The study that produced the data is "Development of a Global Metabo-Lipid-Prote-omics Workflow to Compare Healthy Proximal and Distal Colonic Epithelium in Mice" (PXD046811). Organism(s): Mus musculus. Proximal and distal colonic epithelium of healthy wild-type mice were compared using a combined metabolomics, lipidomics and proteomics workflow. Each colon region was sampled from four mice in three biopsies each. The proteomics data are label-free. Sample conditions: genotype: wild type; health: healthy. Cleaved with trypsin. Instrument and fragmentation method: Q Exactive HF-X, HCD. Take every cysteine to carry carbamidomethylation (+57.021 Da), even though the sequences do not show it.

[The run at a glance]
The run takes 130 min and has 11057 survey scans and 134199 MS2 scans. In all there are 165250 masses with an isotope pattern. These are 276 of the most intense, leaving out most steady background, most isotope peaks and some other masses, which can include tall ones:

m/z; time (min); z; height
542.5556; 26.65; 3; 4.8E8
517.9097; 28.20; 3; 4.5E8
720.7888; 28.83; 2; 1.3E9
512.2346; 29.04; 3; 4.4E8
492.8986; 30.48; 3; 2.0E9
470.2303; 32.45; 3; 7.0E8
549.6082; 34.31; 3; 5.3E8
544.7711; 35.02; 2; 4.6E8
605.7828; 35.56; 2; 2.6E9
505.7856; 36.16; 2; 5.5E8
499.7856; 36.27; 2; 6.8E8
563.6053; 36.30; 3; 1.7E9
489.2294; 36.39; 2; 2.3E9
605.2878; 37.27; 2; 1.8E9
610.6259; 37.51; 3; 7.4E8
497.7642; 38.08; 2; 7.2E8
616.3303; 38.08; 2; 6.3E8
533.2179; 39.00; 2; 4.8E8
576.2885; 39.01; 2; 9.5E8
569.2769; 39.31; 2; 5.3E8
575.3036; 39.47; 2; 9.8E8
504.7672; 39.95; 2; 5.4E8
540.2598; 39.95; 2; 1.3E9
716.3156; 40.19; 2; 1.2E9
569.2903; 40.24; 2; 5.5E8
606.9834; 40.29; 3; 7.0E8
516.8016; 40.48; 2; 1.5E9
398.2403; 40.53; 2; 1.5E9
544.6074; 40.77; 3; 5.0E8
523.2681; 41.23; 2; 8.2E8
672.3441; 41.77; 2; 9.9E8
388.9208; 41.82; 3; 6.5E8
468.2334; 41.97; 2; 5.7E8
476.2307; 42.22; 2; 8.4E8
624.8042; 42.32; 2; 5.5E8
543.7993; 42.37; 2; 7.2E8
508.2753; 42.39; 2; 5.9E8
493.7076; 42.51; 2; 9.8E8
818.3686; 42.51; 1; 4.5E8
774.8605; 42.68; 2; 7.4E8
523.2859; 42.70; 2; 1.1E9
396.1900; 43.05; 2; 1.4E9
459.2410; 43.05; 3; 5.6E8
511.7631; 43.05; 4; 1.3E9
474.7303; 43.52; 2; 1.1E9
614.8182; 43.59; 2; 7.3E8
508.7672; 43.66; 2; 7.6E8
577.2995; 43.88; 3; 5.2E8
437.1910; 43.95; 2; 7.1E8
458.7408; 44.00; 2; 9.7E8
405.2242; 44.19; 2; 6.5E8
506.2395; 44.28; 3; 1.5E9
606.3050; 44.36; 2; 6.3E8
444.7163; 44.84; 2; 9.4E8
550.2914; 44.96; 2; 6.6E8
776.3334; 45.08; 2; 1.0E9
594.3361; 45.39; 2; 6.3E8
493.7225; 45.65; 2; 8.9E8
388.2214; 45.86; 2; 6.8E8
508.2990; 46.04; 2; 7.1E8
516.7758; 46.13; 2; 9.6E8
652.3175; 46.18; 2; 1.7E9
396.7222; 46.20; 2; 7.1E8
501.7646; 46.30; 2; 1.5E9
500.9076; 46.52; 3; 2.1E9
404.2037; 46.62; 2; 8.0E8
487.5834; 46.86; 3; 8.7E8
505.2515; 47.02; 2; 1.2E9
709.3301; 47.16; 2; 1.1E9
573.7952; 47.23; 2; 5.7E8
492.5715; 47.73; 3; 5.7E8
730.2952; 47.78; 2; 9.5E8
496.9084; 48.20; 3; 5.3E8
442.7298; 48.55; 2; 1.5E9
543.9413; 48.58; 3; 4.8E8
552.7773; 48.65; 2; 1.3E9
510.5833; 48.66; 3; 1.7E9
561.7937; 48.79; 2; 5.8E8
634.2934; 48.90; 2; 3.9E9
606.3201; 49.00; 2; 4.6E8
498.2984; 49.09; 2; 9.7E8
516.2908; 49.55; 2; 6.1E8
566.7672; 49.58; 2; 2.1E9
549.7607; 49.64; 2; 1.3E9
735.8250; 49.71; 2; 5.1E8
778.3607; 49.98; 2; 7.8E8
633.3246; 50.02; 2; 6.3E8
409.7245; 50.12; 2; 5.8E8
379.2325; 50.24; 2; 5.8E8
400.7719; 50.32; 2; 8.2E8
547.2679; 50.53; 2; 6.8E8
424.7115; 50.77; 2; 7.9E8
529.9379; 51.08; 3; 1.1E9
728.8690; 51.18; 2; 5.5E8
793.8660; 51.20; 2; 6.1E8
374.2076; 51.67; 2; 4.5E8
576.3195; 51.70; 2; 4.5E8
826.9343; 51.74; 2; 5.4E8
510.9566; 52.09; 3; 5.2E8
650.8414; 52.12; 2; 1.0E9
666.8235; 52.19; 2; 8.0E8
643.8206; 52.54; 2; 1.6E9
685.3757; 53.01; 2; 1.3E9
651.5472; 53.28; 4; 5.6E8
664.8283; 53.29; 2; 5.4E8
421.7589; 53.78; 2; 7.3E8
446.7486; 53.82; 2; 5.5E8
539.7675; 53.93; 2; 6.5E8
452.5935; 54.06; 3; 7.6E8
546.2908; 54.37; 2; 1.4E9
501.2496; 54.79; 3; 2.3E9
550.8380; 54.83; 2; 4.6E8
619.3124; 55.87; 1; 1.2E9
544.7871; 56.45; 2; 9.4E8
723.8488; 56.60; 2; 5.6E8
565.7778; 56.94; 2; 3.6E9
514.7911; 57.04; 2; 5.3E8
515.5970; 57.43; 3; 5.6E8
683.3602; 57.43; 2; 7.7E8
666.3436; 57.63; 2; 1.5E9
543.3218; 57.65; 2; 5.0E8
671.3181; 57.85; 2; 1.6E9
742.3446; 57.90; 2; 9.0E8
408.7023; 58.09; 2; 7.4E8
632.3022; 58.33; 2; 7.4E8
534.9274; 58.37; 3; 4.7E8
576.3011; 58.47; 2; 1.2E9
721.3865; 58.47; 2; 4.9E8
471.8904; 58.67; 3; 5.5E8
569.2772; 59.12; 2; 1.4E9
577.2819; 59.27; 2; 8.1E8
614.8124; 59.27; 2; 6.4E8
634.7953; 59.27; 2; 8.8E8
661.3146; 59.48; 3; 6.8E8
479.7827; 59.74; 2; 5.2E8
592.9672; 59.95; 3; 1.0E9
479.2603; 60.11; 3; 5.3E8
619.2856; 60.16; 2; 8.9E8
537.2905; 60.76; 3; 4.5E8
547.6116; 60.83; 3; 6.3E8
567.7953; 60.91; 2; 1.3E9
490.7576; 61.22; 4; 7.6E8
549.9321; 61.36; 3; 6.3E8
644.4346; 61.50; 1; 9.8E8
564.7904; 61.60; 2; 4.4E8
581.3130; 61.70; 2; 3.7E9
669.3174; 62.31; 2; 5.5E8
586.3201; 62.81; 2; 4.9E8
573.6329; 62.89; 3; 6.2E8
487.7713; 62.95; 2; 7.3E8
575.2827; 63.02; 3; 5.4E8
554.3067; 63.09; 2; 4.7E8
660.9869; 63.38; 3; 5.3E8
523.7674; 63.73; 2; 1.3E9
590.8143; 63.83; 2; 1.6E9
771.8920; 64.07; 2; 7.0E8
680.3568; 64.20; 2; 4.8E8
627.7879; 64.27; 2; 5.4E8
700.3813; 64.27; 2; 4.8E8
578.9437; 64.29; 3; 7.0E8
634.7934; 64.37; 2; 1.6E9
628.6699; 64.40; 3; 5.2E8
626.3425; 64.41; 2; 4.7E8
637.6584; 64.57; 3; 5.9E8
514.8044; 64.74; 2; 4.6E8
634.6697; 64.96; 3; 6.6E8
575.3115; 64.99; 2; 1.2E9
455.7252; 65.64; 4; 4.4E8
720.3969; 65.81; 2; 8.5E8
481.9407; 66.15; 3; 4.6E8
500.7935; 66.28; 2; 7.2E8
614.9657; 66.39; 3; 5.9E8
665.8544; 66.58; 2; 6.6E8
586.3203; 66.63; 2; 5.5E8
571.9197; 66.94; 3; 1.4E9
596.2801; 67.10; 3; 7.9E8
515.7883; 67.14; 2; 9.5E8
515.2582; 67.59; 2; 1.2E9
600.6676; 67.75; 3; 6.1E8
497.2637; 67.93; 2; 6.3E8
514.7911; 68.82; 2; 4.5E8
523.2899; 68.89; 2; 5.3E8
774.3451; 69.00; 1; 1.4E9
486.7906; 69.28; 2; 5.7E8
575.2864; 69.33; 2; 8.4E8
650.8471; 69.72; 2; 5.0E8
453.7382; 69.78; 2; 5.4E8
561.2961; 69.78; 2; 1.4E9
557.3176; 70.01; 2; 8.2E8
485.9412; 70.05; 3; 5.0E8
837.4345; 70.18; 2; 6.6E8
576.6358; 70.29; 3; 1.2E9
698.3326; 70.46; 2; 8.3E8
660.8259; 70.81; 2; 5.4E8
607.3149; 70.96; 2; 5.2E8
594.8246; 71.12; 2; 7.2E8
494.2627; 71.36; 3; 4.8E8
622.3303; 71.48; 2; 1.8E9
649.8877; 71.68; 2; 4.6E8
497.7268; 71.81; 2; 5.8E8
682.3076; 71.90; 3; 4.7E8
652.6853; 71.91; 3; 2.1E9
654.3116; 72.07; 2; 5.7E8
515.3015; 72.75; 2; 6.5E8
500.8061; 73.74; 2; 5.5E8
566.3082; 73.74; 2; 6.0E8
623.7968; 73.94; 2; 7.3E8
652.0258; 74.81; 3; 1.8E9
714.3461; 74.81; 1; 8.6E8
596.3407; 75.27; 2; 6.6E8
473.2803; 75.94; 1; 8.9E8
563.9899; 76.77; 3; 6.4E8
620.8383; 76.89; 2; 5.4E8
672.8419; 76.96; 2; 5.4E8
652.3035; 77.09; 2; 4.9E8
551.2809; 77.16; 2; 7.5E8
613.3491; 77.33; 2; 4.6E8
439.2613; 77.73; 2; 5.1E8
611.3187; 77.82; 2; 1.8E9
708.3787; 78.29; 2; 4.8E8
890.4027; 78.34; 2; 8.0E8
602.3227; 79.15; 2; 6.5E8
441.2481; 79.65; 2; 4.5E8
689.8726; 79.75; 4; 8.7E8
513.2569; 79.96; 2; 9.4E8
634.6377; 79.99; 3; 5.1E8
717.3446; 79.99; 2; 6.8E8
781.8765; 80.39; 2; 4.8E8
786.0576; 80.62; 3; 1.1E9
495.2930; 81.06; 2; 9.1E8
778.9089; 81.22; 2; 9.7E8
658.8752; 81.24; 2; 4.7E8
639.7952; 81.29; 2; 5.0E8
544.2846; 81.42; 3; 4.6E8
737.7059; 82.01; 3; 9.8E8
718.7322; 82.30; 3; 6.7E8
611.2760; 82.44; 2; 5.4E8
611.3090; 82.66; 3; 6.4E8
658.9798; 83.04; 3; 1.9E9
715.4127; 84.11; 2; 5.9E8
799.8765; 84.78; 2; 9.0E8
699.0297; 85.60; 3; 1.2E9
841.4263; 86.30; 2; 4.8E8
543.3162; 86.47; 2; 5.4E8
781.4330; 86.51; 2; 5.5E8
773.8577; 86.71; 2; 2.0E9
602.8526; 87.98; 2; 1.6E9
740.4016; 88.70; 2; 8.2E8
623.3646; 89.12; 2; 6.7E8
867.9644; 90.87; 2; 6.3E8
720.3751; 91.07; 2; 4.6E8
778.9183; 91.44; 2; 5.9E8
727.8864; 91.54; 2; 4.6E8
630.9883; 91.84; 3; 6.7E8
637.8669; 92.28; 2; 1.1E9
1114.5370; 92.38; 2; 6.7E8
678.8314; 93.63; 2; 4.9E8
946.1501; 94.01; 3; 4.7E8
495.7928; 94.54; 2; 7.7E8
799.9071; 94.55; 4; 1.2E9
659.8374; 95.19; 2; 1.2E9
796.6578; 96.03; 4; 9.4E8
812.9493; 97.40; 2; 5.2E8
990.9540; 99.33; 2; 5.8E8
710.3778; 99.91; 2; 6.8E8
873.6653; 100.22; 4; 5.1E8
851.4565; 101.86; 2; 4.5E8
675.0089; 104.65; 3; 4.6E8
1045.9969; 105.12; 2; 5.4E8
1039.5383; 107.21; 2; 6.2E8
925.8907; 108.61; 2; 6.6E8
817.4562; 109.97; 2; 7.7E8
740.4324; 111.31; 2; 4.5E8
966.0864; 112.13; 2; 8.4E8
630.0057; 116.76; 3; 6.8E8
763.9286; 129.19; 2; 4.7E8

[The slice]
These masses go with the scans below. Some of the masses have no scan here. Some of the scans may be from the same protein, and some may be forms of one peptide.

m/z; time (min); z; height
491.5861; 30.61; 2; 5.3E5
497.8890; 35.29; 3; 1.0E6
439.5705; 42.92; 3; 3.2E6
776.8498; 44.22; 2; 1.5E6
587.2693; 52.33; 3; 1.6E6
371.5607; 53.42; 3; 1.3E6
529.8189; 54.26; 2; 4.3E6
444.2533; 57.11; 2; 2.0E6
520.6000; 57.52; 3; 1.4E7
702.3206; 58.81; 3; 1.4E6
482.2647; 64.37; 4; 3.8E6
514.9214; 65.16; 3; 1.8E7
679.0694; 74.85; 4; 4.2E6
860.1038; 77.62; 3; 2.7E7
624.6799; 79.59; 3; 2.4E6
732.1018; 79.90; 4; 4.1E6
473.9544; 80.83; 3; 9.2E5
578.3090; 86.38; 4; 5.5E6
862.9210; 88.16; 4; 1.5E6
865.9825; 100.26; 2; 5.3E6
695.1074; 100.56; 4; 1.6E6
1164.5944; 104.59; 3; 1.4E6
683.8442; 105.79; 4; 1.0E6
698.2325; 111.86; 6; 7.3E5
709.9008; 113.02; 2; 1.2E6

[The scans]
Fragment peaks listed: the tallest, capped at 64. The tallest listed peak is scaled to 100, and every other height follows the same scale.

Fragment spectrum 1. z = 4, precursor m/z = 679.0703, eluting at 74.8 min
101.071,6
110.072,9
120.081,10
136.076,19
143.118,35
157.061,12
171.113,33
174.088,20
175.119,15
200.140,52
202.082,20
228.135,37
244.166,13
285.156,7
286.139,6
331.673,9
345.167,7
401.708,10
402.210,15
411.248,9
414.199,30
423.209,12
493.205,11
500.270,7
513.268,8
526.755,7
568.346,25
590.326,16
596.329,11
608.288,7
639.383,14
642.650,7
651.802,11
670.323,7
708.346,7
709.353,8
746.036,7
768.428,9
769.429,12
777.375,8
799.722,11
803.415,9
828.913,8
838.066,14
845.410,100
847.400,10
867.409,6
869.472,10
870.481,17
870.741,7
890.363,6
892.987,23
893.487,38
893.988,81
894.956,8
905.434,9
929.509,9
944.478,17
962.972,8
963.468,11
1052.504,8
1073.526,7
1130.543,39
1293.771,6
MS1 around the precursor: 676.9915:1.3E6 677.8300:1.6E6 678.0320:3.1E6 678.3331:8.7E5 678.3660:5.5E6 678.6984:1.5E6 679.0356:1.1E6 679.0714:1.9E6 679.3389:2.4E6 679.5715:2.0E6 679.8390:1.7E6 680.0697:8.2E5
First choice: NSDGSQSLHMLQISYFQDNHHVR
Probability correct: 99%
Source protein: Endothelial protein C receptor (Procr, Q64695)
Fragment ions:
  101.071 Q immonium
  110.072 H immonium
  120.081 F immonium
  136.076 Y immonium
  174.088 a2
  175.119 y1
  202.082 b2
  411.248 y3
  526.755 y8 2+
  608.288 y9 2+
  651.802 y10 2+
  708.346 y11 2+
  777.375 y6
  799.722 y20 3+
  828.913 y13 2+
  838.066 y21 3+
  905.434 y7
  962.972 y15 2+
  963.468 y15 2+ M+1
  1052.504 y8

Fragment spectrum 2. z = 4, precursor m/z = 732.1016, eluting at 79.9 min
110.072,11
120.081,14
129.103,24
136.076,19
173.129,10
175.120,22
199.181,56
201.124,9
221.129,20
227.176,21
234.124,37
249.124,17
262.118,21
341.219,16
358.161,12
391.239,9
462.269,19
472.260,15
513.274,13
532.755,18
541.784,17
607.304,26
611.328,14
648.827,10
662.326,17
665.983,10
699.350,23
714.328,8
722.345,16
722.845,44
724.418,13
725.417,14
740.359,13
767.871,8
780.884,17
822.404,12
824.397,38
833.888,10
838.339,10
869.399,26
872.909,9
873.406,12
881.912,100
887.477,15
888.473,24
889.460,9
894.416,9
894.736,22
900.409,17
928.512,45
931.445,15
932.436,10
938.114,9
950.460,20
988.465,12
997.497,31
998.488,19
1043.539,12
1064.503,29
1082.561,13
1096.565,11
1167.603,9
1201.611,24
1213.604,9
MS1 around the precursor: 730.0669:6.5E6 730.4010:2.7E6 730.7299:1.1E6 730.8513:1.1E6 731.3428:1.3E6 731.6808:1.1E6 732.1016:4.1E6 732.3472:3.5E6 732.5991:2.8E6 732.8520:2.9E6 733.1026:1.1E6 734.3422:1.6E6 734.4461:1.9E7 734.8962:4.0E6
First choice: LLEAHEEQNVDSYTEAVKEYDSISR
Probability correct: 99%
Source protein: Alpha-soluble NSF attachment protein (Napa, Q9DB05)
Fragment ions:
  110.072 H immonium
  136.076 Y immonium
  173.129 int(SI-CO)
  175.120 y1
  199.181 a2
  201.124 int(SI)
  227.176 b2
  462.269 y4
  532.755 b9 2+
  648.827 y11 2+
  699.350 y12 2+
  722.345 y6-H2O
  740.359 y6
  780.884 y13 2+
  822.404 b7
  824.397 y14 2+
  869.399 y7
  872.909 y15-H2O 2+
  873.406 y15-NH3 2+
  881.912 y15 2+
  900.409 y23 3+
  931.445 y16 2+
  950.460 b8
  988.465 y17 2+
  997.497 y8
  1064.503 b9
  1096.565 y9
  1167.603 y10

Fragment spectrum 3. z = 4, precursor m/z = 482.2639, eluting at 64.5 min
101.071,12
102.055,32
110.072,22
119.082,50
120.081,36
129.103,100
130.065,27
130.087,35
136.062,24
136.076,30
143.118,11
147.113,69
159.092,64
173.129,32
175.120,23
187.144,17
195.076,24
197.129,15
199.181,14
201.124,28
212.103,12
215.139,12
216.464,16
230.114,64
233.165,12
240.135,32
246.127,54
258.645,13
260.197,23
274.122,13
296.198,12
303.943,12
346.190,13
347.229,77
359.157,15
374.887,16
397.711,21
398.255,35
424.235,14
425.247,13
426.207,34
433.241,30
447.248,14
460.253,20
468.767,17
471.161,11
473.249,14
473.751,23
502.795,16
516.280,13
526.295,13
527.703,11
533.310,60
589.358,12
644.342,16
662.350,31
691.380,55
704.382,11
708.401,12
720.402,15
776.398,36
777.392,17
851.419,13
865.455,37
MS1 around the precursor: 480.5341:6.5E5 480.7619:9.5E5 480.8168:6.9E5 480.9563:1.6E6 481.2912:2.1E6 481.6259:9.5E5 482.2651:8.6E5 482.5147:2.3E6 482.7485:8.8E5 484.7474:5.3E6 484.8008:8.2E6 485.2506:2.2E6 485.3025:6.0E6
First choice: TQEKPPKELVNEWSLK
Probability correct: 99%
Source protein: Charged multivesicular body protein 3 (Chmp3, Q9CQ10)
Fragment ions:
  101.071 Q immonium
  102.055 E immonium
  129.103 y1-H2O
  130.087 y1-NH3
  147.113 y1
  159.092 W immonium
  212.103 b2-H2O
  230.114 b2
  258.645 y4-NH3 2+
  260.197 y2
  347.229 y3
  359.157 b3
  516.280 y4-NH3
  526.295 b9 2+
  533.310 y4
  644.342 y5-H2O
  662.350 y5
  720.402 y12 2+
  776.398 y6

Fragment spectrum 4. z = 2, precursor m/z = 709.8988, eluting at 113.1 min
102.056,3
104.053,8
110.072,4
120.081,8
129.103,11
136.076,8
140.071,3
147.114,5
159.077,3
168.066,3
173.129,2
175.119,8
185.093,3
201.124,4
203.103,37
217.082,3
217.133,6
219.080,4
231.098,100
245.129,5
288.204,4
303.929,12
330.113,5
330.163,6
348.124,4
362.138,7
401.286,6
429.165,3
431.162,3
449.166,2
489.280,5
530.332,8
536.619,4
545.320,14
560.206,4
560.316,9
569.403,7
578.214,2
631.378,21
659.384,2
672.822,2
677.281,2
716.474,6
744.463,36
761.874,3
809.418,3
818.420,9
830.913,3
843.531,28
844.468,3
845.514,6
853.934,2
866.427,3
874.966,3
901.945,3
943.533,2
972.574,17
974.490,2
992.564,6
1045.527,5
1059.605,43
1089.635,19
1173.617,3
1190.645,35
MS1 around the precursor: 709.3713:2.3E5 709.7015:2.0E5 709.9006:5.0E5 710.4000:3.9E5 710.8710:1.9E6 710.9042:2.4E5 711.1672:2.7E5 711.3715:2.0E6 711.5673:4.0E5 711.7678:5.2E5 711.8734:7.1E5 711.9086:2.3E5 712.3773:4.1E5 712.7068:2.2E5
First choice: TEVPFEFPLLVK
Probability correct: 99%
Source protein: Vacuolar protein sorting-associated protein 26C (Vps26c, O35075)
Fragment ions:
  102.056 E immonium
  120.081 F immonium
  129.103 y1-H2O
  147.114 y1
  203.103 a2
  231.098 b2
  330.163 b3
  545.320 y9 2+
  569.403 y5
  659.384 y11 2+
  716.474 y6
  845.514 y7
  1089.635 y9
  1173.617 b10
Likely also present: TEMSEVLTEILR (2+, m/z 710.87): y1 175.119, y2 288.204, b3 362.138, y3 401.286, y4 530.332, b5 578.214, y5 631.378, b6 677.281, y6 744.463, y7 843.531, y8 972.574, y9 1059.605, y10 1190.645

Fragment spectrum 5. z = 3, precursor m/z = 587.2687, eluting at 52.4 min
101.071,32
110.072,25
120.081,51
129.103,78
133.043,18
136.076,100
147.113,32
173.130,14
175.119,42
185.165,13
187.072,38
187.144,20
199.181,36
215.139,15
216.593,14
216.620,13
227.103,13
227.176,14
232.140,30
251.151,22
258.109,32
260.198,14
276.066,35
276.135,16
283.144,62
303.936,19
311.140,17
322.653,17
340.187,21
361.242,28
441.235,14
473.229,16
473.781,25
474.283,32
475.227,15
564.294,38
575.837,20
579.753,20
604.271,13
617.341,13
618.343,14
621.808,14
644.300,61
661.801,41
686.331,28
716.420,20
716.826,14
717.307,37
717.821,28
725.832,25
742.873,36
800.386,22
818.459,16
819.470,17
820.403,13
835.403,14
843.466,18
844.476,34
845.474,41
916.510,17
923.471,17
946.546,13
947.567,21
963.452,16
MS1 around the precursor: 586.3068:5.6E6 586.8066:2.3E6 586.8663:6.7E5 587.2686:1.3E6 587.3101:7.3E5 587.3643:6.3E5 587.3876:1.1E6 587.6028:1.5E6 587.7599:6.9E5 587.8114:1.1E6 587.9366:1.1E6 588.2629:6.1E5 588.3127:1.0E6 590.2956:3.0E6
First choice: CDLEDERVVPAEDGR
Probability correct: 99%
Source protein: Ras-related protein Rab-3D (Rab3d, P35276)
Fragment ions:
  133.043 a1
  175.119 y1
  232.140 y2
  276.066 b2
  322.653 y6 2+
  564.294 y10 2+
  621.808 y11 2+
  644.300 y6
  686.331 y12 2+
  742.873 y13 2+
  800.386 y14 2+

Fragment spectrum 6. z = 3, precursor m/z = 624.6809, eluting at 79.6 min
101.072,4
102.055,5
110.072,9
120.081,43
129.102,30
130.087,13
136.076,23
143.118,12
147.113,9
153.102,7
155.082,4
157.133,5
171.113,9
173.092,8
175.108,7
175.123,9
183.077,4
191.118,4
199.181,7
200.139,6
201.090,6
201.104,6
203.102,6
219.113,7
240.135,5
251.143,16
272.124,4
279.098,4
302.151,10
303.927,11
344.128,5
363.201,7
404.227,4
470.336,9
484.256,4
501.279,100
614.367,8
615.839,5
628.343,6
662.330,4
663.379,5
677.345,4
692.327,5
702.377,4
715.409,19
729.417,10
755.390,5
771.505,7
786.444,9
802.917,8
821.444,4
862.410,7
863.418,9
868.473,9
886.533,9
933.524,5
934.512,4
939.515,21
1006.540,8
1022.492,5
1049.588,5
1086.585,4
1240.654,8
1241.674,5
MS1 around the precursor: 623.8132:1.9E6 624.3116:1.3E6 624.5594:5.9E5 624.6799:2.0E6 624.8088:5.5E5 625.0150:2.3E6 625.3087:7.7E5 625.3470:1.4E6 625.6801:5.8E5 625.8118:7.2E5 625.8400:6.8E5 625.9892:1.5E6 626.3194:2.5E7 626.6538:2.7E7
First choice: GLEEKPTIAFATIPAASR
Probability correct: 99%
Source protein: Forkhead box protein K1 (Foxk1, P42128)
Fragment ions:
  102.055 E immonium
  120.081 F immonium
  143.118 a2
  153.102 b2-H2O
  155.082 int(AT-H2O)
  171.113 b2
  173.092 int(AT)
  191.118 int(AF-CO)
  219.113 int(AF)
  240.135 int(PAA)
  251.143 y5 2+
  404.227 y4
  484.256 y5-NH3
  501.279 y5
  614.367 y6
  715.409 y7
  755.390 b7
  786.444 y8
  868.473 b8
  933.524 y9
  939.515 b9
  1086.585 b10
  1240.654 b12-H2O

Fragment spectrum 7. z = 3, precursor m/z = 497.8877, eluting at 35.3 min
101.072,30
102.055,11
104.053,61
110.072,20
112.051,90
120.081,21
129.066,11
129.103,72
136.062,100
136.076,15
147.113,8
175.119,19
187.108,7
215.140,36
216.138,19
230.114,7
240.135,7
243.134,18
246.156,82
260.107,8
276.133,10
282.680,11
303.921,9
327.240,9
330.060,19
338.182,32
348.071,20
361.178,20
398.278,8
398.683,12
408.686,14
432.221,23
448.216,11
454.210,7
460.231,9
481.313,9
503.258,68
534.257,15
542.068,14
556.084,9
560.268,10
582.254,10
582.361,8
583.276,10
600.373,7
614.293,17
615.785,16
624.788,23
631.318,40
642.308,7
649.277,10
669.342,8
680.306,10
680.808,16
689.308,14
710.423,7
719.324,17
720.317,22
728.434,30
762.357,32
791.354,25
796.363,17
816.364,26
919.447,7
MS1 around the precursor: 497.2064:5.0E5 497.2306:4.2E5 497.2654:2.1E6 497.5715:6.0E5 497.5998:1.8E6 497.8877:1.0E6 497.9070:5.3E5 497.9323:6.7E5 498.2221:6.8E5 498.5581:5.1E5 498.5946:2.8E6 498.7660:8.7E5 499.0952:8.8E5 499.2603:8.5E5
First choice: MDDKSVPHEDYR
Probability correct: 99%
Source protein: Myelin expression factor 2 (Myef2, Q8C854)
Fragment ions:
  102.055 E immonium
  104.053 M immonium
  110.072 H immonium
  136.076 Y immonium
  175.119 y1
  338.182 y2
  408.686 y6 2+
  454.210 y11 3+
  582.254 y4
  614.293 y10-H2O 2+
  680.808 y11 2+
  816.364 y6
Likely also present: KVVATTQMQAADAR (3+, m/z 497.27): y2 246.156, b3 327.240, b4 398.278, y4 432.221, y5 503.258, b6 600.373, y6 631.318, b7 728.434, y7 762.357

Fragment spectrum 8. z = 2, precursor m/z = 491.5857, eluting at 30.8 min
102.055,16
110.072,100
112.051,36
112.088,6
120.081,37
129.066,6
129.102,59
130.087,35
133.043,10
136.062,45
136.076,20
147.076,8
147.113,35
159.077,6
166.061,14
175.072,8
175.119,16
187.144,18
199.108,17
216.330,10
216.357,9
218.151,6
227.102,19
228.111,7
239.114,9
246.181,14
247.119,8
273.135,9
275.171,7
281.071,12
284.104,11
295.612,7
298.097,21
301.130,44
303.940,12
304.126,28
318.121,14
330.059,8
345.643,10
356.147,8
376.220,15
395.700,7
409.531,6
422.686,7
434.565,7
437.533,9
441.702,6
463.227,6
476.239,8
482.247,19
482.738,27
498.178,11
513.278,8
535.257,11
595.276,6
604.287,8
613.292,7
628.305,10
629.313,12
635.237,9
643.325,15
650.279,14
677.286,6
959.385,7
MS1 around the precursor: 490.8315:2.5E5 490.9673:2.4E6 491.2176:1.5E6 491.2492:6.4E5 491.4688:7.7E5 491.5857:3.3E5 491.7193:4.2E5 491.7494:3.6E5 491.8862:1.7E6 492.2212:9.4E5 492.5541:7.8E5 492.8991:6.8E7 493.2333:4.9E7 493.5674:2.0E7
First choice: not identified
Seems to contain ions of: CHAEHTPEEEIDHTGAK (4+, m/z 490.97): y1 147.113, y2 218.151, y3 275.171, b2 298.097, y4 376.220, b4 498.178, y5 513.278, y6 628.305, b5 635.237

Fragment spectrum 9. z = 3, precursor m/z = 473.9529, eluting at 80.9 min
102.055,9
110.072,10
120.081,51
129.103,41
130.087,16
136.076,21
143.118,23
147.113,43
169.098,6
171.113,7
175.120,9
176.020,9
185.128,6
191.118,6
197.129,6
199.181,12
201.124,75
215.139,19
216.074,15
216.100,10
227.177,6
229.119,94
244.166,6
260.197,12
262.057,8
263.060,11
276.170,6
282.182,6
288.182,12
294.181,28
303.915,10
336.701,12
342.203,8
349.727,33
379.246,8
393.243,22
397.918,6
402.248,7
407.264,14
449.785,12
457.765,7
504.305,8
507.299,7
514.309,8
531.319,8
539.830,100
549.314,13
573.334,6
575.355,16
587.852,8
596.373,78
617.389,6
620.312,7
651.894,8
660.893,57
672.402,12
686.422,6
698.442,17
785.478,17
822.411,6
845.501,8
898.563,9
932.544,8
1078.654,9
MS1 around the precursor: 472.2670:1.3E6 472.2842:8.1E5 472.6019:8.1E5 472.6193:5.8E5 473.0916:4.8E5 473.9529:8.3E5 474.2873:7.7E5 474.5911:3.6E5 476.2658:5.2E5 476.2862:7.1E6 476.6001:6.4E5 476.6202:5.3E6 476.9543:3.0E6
First choice: VELPLRHPALFK
Probability correct: 99%
Source protein: Transitional endoplasmic reticulum ATPase (Vcp, Q01853)
Fragment ions:
  102.055 E immonium
  110.072 H immonium
  120.081 F immonium
  129.103 y1-H2O
  130.087 y1-NH3
  147.113 y1
  169.098 int(PA)
  185.128 int(AL)
  201.124 a2
  229.119 b2
  276.170 y2-H2O
  282.182 int(PAL)
  288.182 y5 2+
  294.181 y2
  342.203 b3
  397.918 y10 3+
  407.264 y3
  504.305 int(PLRH)
  507.299 b9 2+
  531.319 y9-NH3 2+
  539.830 y9 2+
  575.355 y5
  596.373 y10 2+
  651.894 y11-H2O 2+
  660.893 y11 2+
  845.501 b7
  1078.654 y9

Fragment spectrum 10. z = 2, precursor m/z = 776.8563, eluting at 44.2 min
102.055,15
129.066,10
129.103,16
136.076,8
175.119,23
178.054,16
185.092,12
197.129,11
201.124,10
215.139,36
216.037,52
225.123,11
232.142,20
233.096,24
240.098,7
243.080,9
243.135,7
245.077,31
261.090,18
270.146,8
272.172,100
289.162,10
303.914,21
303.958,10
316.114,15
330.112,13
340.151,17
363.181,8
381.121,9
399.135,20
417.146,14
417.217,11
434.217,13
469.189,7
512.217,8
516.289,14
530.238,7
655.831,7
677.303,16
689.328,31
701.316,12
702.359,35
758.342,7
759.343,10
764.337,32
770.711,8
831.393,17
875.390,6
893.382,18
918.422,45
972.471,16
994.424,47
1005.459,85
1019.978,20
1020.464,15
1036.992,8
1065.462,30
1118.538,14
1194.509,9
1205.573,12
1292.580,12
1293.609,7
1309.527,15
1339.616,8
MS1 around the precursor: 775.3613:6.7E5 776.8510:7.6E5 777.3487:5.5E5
First choice: EMSSLSSEGEVQNR
Probability correct: 90%
Source protein: ATP-binding cassette sub-family C member 3 (Abcc3, B2RX12)
Fragment ions:
  102.055 a1
  175.119 y1
  233.096 a2
  243.080 b2-H2O
  261.090 b2
  289.162 y2
  316.114 int(EGE)
  330.112 b3-H2O
  417.146 b4-H2O
  417.217 y3
  516.289 y4
  702.359 y6
  831.393 y7
  918.422 y8
  1005.459 y9
  1118.538 y10
  1205.573 y11
Likely also present: ELDEATESNEAMGR (2+, m/z 776.34): y2 232.142, b2 243.135, y3 363.181, y4 434.217, y6 677.303, y7 764.337, y8 893.382, y9 994.424, y10 1065.462, y11 1194.509, y12 1309.527

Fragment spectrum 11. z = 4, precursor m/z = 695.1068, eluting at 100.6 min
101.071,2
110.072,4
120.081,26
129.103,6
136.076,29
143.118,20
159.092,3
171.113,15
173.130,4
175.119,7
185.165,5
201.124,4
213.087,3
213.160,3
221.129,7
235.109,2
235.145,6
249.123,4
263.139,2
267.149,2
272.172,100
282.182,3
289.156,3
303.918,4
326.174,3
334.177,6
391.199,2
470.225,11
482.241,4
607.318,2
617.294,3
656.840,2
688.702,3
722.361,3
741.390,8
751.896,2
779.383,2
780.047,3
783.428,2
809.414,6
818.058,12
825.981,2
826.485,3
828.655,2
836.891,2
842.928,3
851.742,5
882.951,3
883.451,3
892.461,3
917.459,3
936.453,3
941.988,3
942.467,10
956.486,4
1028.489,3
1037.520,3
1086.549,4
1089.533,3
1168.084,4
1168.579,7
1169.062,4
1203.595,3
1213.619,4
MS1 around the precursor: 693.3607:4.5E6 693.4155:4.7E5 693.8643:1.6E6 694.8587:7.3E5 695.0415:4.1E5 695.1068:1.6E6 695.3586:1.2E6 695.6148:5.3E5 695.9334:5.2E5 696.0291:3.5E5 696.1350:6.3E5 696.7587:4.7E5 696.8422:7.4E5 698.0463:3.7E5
First choice: VAYVQLAHGQTFTFPDLFPEKDPR with an M+1 precursor
Probability correct: 60%
Runners-up: VAYVQ(+0.98)LAHGQTFTFPDLFPEKDPR (10%); VAYVQLAHGQ(+0.98)TFTFPDLFPEKDPR (10%)
Source protein: Large ribosomal subunit protein uL23m (Mrpl23, O35972), if the peptide is right
Fragment ions for the first candidate:
  101.071 Q immonium
  110.072 H immonium
  120.081 F immonium
  136.076 Y immonium
  143.118 a2
  171.113 b2
  175.119 y1
  213.087 int(PD)
  221.129 int(TF-CO)
  235.109 int(AY)
  235.145 int(YV-CO)
  249.123 int(TF)
  263.139 int(YV)
  272.172 y2
  326.174 int(PDL)
  334.177 b3
  391.199 int(YVQ)
  470.225 int(PEKD)
  607.318 y10 2+
  722.361 y12-H2O 2+
  741.390 y6
  1213.619 y10

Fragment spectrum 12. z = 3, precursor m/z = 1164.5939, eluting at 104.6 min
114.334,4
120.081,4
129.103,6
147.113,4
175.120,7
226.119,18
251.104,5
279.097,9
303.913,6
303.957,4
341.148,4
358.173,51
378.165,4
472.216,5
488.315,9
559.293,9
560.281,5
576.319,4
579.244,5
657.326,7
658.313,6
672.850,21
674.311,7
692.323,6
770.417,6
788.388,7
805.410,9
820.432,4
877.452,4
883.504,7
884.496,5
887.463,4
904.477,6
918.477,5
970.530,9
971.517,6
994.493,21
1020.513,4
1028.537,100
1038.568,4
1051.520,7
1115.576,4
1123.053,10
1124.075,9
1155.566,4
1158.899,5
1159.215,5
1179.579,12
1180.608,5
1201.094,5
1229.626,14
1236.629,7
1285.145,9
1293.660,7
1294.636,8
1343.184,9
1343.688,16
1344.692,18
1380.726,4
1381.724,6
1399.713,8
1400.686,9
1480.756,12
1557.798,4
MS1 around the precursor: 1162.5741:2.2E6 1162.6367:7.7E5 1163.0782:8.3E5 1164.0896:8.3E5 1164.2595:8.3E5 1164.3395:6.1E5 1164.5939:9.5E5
First choice: DYVNSLLVQGGVGSLPGTSDSVPTLDVENICKR with an M+2 precursor
Probability correct: 90%
Source protein: Lamina-associated polypeptide 2, isoforms alpha/zeta (Tmpo, Q61033)
Fragment ions:
  175.120 y1
  251.104 a2
  279.097 b2
  378.165 b3
  559.293 y4-NH3
  576.319 y4
  579.244 b5
  672.850 y11 2+
  674.311 b6-H2O
  692.323 b6
  788.388 b7-NH3
  805.410 b7
  887.463 b8-NH3
  904.477 b8
  918.477 y7
  994.493 y18 2+
  1123.053 y21 2+
  1201.094 y23 2+
  1229.626 y24 2+
  1285.145 y25-NH3 2+
  1293.660 y25 2+
  1343.184 y26 2+
  1343.688 y26 2+ M+1
  1344.692 y11
  1399.713 y27 2+

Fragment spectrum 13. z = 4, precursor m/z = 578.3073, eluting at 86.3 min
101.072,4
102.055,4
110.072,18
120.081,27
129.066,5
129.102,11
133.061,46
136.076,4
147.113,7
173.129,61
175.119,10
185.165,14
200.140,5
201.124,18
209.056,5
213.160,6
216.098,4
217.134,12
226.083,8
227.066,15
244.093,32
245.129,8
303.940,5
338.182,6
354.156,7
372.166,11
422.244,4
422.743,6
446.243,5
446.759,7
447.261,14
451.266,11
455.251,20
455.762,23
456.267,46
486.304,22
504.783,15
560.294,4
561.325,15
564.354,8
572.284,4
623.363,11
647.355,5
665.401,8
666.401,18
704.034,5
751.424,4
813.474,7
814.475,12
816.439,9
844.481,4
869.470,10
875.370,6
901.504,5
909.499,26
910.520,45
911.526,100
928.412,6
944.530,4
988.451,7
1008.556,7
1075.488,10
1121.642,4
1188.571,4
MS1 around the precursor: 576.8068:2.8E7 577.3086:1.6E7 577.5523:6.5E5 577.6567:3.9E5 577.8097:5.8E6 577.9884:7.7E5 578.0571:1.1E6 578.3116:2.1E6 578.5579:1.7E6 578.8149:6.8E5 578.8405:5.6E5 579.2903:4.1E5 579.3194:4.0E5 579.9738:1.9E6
First choice: SISFHPSGDFILVGTQHPTLR with an M+1 precursor
Probability correct: 90%
Fragment ions:
  101.072 Q immonium
  110.072 H immonium
  120.081 F immonium
  173.129 a2
  175.119 y1
  201.124 b2
  354.156 int(SFH-H2O)
  372.166 int(SFH)
  446.243 y8-H2O 2+
  455.251 y8 2+
  486.304 y4
  504.783 y9 2+
  561.325 y10 2+
  572.284 b5
  623.363 y5
  751.424 y6
  869.470 y16 2+
  909.499 y8
  928.412 b9
  1008.556 y9
  1075.488 b10
  1121.642 y10
  1188.571 b11

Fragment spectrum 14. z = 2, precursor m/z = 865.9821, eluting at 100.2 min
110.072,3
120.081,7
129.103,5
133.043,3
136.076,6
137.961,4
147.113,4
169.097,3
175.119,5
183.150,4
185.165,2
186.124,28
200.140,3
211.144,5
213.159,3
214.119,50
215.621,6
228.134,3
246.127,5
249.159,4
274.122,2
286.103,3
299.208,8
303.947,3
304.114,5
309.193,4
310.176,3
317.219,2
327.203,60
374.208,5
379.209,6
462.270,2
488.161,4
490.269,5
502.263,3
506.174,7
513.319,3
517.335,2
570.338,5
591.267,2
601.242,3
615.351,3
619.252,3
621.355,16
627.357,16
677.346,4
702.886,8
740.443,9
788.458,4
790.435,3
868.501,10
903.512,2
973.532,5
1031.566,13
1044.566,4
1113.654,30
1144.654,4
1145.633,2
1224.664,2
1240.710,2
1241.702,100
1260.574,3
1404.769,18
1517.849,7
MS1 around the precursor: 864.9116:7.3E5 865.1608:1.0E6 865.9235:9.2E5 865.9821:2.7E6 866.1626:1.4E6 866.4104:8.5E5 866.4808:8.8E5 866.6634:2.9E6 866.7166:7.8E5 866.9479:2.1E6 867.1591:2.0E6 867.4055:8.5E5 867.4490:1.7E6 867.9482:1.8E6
First choice: NVLYPLYQLGGPQLR
Probability correct: 99%
Source protein: Large ribosomal subunit protein uL23m (Mrpl23, O35972)
Fragment ions:
  136.076 Y immonium
  175.119 y1
  183.150 int(PL-CO)
  185.165 int(VL-CO)
  186.124 a2
  211.144 int(PL)
  213.159 int(VL)
  214.119 b2
  228.134 int(LGG)
  299.208 a3
  309.193 b3-H2O
  310.176 b3-NH3
  327.203 b3
  374.208 int(LYP)
  462.270 a4
  490.269 b4
  513.319 y4
  570.338 y5
  615.351 int(PLYQL)
  621.355 y11 2+
  627.357 y6
  702.886 y12 2+
  740.443 y7
  868.501 y8
  1031.566 y9
  1144.654 y10
  1224.664 y11-NH3
  1241.702 y11
  1404.769 y12
  1517.849 y13

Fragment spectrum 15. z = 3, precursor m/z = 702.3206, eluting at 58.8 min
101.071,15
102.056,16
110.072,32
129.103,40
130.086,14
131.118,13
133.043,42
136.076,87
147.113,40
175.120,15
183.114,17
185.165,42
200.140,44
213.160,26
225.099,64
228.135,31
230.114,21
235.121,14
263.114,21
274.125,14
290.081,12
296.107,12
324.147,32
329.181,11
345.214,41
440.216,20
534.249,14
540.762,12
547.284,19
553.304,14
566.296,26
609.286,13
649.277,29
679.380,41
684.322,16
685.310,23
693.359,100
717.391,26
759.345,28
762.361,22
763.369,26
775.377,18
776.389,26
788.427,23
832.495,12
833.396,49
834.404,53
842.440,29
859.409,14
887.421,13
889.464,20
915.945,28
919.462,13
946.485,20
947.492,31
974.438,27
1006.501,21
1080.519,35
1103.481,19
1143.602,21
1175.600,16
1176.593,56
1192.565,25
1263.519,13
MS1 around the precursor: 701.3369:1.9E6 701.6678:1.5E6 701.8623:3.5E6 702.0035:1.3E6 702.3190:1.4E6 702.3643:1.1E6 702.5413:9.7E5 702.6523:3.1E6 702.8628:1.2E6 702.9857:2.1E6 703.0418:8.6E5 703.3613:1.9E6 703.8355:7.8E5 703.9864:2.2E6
First choice: SHVLELYCESQCDSHLK
Probability correct: 99%
Source protein: Neural cell adhesion molecule L1-like protein (Chl1, P70232)
Fragment ions:
  101.071 Q immonium
  102.056 E immonium
  110.072 H immonium
  129.103 y1-H2O
  130.086 y1-NH3
  133.043 C(cam) immonium
  136.076 Y immonium
  147.113 y1
  225.099 b2
  566.296 b5
  679.380 b6
  759.345 y6
  842.440 b7
  974.438 y8
  1103.481 y9
  1263.519 y10
Likely also present: QVTQLAIDTEER (2+, m/z 701.86): y1 175.120, b2 228.135, b3 329.181, y4 534.249, y5 649.277, y6 762.361, y8 946.485, y10 1175.600

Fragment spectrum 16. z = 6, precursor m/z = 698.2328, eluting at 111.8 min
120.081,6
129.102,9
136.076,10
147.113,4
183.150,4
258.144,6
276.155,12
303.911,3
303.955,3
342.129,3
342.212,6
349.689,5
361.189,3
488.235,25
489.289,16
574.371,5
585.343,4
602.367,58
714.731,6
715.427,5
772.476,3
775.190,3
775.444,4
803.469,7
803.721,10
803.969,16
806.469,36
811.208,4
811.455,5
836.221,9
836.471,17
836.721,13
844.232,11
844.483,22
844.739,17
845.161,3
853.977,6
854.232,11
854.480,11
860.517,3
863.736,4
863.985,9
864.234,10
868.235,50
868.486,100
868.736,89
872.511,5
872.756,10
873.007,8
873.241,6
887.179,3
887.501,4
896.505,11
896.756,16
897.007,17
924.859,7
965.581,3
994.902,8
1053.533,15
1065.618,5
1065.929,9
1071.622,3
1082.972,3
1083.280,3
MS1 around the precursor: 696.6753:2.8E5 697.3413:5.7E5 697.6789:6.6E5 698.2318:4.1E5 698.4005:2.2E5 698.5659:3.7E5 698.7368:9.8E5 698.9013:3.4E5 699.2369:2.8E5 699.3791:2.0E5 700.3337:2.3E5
First choice: KNVFIIGATNRPDIIDPAILRPGRLDQLIYIPLPDEK
Probability correct: 90%
Source protein: Transitional endoplasmic reticulum ATPase (Vcp, Q01853)
Fragment ions:
  120.081 F immonium
  129.102 y1-H2O
  136.076 Y immonium
  147.113 y1
  258.144 y2-H2O
  276.155 y2
  342.129 int(PDE)
  342.212 b3
  349.689 y6 2+
  361.189 int(NVF)
  488.235 y4
  574.371 a5
  585.343 b5-NH3
  602.367 b5
  772.476 b7
  806.469 y21 3+
  811.455 y7

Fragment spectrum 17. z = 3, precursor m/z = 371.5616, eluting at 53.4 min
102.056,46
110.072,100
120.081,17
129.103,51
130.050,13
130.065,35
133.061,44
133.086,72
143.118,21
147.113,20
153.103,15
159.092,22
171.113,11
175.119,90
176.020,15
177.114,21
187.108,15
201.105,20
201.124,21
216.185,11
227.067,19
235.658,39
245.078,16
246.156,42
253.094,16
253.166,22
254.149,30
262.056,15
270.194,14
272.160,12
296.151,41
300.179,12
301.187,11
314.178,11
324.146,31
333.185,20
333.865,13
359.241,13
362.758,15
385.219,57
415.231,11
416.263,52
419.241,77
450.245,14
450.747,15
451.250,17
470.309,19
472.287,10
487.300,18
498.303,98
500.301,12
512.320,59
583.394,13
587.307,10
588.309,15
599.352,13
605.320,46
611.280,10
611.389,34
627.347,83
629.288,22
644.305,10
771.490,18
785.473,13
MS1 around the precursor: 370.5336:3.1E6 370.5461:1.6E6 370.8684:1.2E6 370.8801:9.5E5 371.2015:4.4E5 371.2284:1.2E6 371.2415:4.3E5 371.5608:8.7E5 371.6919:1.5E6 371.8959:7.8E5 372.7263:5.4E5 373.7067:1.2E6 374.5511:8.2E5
First choice: IPMFIVHKK
Probability correct: 50%
Runners-up: IREIVQQVK (5%)
The evidence is split between these peptides.
Source protein: Prolyl endopeptidase (Prep, Q9QUR6), if the peptide is right
Fragment ions for the first candidate:
  110.072 H immonium
  120.081 F immonium
  129.103 y1-H2O
  147.113 y1
  333.865 y8 3+
  500.301 y8 2+
  771.490 y6

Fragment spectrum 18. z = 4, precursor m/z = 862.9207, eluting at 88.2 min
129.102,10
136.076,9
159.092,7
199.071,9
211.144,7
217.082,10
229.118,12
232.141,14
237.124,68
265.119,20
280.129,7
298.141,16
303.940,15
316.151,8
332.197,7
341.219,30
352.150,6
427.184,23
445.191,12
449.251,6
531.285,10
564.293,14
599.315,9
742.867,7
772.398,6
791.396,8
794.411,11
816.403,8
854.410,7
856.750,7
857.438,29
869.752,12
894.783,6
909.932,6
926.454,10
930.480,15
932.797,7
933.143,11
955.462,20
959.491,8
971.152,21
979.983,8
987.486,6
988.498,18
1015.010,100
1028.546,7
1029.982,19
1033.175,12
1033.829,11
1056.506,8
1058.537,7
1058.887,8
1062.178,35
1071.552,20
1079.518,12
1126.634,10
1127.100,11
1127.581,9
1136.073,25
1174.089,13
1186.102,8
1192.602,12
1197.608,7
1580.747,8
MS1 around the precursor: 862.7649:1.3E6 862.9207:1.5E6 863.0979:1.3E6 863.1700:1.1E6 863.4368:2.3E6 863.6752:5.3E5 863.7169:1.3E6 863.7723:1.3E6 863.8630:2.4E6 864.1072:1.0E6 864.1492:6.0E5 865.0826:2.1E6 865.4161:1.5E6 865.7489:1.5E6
Against scan 5, this peptide measures about 1688.87 Da heavier. Recurring here: scan 5's y2, y10 2+ and y13 2+.
First choice: TYSWDNAQVILVGNKCDLEDERVVPAEDGR
Probability correct: 90%
Source protein: Ras-related protein Rab-3D (Rab3d, P35276)
Fragment ions:
  136.076 Y immonium
  159.092 W immonium
  232.141 y2
  237.124 a2
  265.119 b2
  280.129 int(PAE-H2O)
  298.141 int(PAE)
  352.150 b3
  564.293 y10 2+
  742.867 y13 2+
  869.752 b22 3+
  894.783 y24 3+
  932.797 y25 3+
  971.152 y26 3+
  1029.982 y18 2+
  1033.175 y27 3+
  1062.178 y28 3+
  1079.518 y19 2+
  1127.581 y10
  1136.073 y20 2+
  1192.602 y21 2+
Likely also present: ESVELPLTHPEYYEEMGIKPPK (3+, m/z 862.77): b2 217.082, b3 316.151, y3 341.219, b4 445.191, y9 1028.546

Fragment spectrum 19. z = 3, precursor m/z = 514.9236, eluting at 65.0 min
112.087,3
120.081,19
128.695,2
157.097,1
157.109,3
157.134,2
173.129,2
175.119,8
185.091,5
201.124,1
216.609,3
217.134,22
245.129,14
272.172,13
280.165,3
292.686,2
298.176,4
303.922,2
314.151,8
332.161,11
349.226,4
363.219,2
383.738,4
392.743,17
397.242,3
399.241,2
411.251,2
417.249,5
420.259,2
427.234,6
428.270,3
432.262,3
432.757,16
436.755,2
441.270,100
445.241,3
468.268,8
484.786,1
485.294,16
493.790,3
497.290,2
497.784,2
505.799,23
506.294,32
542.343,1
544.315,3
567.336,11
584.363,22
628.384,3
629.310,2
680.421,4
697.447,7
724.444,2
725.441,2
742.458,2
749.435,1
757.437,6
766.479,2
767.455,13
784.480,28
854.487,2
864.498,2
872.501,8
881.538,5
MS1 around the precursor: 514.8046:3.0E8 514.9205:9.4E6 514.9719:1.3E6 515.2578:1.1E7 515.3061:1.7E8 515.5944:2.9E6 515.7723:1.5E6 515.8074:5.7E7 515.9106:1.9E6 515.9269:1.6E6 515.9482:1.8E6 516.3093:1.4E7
First choice: RCGPDGQWVRGPR with an M+2 precursor
Probability correct: 35%
Source protein: Glucagon receptor (Gcgr, Q61606), if the peptide is right
Fragment ions:
  112.087 R-NH3 immonium
  157.109 y1-H2O
  175.119 y1
  272.172 y2
  292.686 y5 2+
  468.268 y4-NH3
  485.294 y4
  567.336 y5-NH3
  584.363 y5

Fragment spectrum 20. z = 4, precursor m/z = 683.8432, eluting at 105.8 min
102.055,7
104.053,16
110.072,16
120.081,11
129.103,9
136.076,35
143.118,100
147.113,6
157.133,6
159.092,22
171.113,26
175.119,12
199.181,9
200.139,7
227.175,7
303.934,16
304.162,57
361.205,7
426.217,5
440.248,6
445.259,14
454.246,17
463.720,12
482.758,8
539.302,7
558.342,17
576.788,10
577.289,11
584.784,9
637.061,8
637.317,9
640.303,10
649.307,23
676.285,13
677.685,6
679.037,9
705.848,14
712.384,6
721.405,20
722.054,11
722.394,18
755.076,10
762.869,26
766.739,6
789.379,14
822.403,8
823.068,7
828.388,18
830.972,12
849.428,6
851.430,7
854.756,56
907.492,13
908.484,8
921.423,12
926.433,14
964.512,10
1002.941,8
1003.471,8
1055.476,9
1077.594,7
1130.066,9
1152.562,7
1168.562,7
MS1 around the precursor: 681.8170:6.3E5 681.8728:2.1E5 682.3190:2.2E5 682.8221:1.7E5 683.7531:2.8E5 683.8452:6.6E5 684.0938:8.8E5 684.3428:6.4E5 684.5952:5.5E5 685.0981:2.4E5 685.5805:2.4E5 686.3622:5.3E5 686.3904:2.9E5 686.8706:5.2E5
First choice: GLPPLHIYWMNIELEHIEQDER
Probability correct: 99%
Source protein: Neural cell adhesion molecule L1-like protein (Chl1, P70232)
Fragment ions:
  102.055 E immonium
  104.053 M immonium
  110.072 H immonium
  136.076 Y immonium
  143.118 a2
  159.092 W immonium
  171.113 b2
  175.119 y1
  304.162 y2
  445.259 int(PPLH)
  463.720 y7 2+
  539.302 b9 2+
  558.342 int(PPLHI)
  584.784 y9 2+
  640.303 y10-H2O 2+
  649.307 y10 2+
  676.285 y5
  705.848 y11 2+
  721.405 int(PPLHIY)
  762.869 y12 2+
  789.379 y6
  822.403 y19 3+
  828.388 y13 2+
  854.756 y20 3+
  921.423 y14 2+
  926.433 y7
  1055.476 y8
  1077.594 b9
  1168.562 y9

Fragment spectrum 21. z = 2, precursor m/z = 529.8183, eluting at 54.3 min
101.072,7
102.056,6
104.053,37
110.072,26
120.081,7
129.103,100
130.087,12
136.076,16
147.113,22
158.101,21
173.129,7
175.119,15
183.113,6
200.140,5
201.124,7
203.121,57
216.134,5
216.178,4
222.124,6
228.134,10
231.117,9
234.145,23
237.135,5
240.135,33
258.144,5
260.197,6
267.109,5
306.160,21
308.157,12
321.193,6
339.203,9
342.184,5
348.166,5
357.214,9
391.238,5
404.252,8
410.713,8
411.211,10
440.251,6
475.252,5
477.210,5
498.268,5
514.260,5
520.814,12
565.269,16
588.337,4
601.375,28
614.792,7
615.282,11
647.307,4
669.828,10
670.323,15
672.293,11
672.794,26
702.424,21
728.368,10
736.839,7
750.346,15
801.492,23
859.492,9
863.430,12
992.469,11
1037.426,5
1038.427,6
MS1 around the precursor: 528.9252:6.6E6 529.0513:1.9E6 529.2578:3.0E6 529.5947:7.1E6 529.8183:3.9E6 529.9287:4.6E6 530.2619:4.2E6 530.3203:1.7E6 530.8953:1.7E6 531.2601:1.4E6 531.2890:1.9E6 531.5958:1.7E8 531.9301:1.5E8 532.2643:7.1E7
First choice: EKVTPLMIK
Probability correct: 99%
Source protein: Selenide, water dikinase 2 (Sephs2, P97364)
Fragment ions:
  102.056 a1
  104.053 M immonium
  129.103 y1-H2O
  130.087 y1-NH3
  147.113 y1
  240.135 b2-H2O
  258.144 b2
  260.197 y2
  339.203 b3-H2O
  342.184 int(PLM)
  357.214 b3
  391.238 y3
  440.251 b4-H2O
  520.814 prec-H2O 2+
  601.375 y5
  702.424 y6
  801.492 y7

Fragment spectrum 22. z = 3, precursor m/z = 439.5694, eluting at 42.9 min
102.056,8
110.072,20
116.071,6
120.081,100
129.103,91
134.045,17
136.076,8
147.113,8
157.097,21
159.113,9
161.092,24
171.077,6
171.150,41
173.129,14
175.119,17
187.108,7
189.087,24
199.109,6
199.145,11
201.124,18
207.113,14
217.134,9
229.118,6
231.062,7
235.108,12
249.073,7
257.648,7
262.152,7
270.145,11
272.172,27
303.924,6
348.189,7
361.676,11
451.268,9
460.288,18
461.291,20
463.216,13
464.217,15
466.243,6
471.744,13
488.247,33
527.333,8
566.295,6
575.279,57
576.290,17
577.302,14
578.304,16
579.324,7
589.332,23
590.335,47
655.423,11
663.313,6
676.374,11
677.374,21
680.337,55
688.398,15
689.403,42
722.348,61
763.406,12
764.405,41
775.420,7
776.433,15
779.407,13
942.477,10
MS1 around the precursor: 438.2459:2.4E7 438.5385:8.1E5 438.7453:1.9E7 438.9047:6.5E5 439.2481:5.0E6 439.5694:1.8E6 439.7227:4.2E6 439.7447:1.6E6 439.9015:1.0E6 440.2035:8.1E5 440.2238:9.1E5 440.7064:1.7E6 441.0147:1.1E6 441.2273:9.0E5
First choice: RHTFSEEVLAK
Probability correct: 60%
Runners-up: RGVTIKPTVDDD with an M+1 precursor (10%)
The evidence is split between these peptides.
Source protein: Pentatricopeptide repeat-containing protein 2, mitochondrial (Ptcd2, Q8R3K3), if the peptide is right
Fragment ions for the first candidate:
  102.056 E immonium
  110.072 H immonium
  120.081 F immonium
  129.103 y1-H2O
  147.113 y1
  201.124 y2-NH3
  688.398 y6
  775.420 y7

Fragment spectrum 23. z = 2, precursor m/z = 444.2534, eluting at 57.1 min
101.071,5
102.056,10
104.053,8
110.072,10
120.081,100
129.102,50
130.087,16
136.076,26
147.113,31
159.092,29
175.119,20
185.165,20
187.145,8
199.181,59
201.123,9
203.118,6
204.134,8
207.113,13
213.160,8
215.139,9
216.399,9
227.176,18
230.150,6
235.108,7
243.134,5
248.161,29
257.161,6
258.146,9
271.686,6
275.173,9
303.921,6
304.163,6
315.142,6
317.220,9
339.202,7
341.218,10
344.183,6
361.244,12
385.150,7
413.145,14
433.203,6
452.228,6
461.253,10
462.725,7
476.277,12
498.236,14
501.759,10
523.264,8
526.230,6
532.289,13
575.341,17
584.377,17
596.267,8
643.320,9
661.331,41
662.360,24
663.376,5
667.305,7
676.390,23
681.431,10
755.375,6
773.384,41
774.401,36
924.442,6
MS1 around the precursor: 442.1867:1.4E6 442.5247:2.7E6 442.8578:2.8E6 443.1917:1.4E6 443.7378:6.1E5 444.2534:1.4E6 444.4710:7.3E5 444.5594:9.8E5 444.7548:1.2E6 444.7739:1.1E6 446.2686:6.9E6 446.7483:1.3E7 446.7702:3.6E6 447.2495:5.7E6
First choice: LLEAWQK
Probability correct: 99%
Source protein: ATP-binding cassette sub-family C member 3 (Abcc3, B2RX12)
Fragment ions:
  101.071 Q immonium
  102.056 E immonium
  129.102 y1-H2O
  130.087 y1-NH3
  147.113 y1
  159.092 W immonium
  199.181 a2
  227.176 b2
  257.161 y2-H2O
  258.146 y2-NH3
  275.173 y2
  461.253 y3
  532.289 y4
  643.320 y5-H2O
  661.331 y5
Likely also present: KHEAIETDIAAYEER (4+, m/z 444.47): y1 175.119, y2 304.163, y3 433.203, y4 596.267, y5 667.305, b8 924.442

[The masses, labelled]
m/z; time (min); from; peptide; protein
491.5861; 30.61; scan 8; unknown; -
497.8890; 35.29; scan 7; MDDKSVPHEDYR; Myef2
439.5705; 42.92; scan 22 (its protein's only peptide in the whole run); RHTFSEEVLAK (uncertain); Ptcd2, if the peptide is right (rests on one peptide)
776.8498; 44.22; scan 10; EMSSLSSEGEVQNR; Abcc3
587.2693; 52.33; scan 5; CDLEDERVVPAEDGR; Rab3d
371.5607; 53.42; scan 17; IPMFIVHKK (uncertain); Prep, if the peptide is right
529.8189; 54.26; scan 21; EKVTPLMIK; Sephs2
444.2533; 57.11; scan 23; LLEAWQK; Abcc3
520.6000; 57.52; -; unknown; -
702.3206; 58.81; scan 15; SHVLELYCESQCDSHLK; Chl1
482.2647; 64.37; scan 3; TQEKPPKELVNEWSLK; Chmp3
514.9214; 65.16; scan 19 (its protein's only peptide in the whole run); RCGPDGQWVRGPR with an M+2 precursor (only a guess); Gcgr, if the peptide is right (rests on one peptide)
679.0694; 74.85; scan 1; NSDGSQSLHMLQISYFQDNHHVR; Procr
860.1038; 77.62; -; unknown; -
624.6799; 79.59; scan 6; GLEEKPTIAFATIPAASR; Foxk1
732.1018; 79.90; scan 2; LLEAHEEQNVDSYTEAVKEYDSISR; Napa
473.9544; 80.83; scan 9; VELPLRHPALFK; Vcp
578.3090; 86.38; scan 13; SISFHPSGDFILVGTQHPTLR with an M+1 precursor; -
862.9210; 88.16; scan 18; TYSWDNAQVILVGNKCDLEDERVVPAEDGR; Rab3d
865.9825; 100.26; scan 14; NVLYPLYQLGGPQLR; Mrpl23
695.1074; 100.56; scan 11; VAYVQLAHGQTFTFPDLFPEKDPR with an M+1 precursor (uncertain); Mrpl23, if the peptide is right
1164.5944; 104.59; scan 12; DYVNSLLVQGGVGSLPGTSDSVPTLDVENICKR with an M+2 precursor; Tmpo
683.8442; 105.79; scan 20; GLPPLHIYWMNIELEHIEQDER; Chl1
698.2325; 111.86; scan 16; KNVFIIGATNRPDIIDPAILRPGRLDQLIYIPLPDEK; Vcp
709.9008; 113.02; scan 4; TEVPFEFPLLVK; Vps26c

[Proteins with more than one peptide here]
- Scans 5 and 18: 2 peptides of Ras-related protein Rab-3D (Rab3d, P35276). These scans cover residues 122-151 of its 219 residues.
- Scans 9 and 16: 2 peptides of Transitional endoplasmic reticulum ATPase (Vcp, Q01853). These scans cover residues 220-231 and 615-651 of its 806 residues.
- Scans 10 and 23: 2 peptides of ATP-binding cassette sub-family C member 3 (Abcc3, B2RX12). These scans cover residues 256-262 and 901-914 of its 1523 residues.
- Scans 15 and 20: 2 peptides of Neural cell adhesion molecule L1-like protein (Chl1, P70232). These scans cover residues 158-179 and 529-545 of its 1209 residues.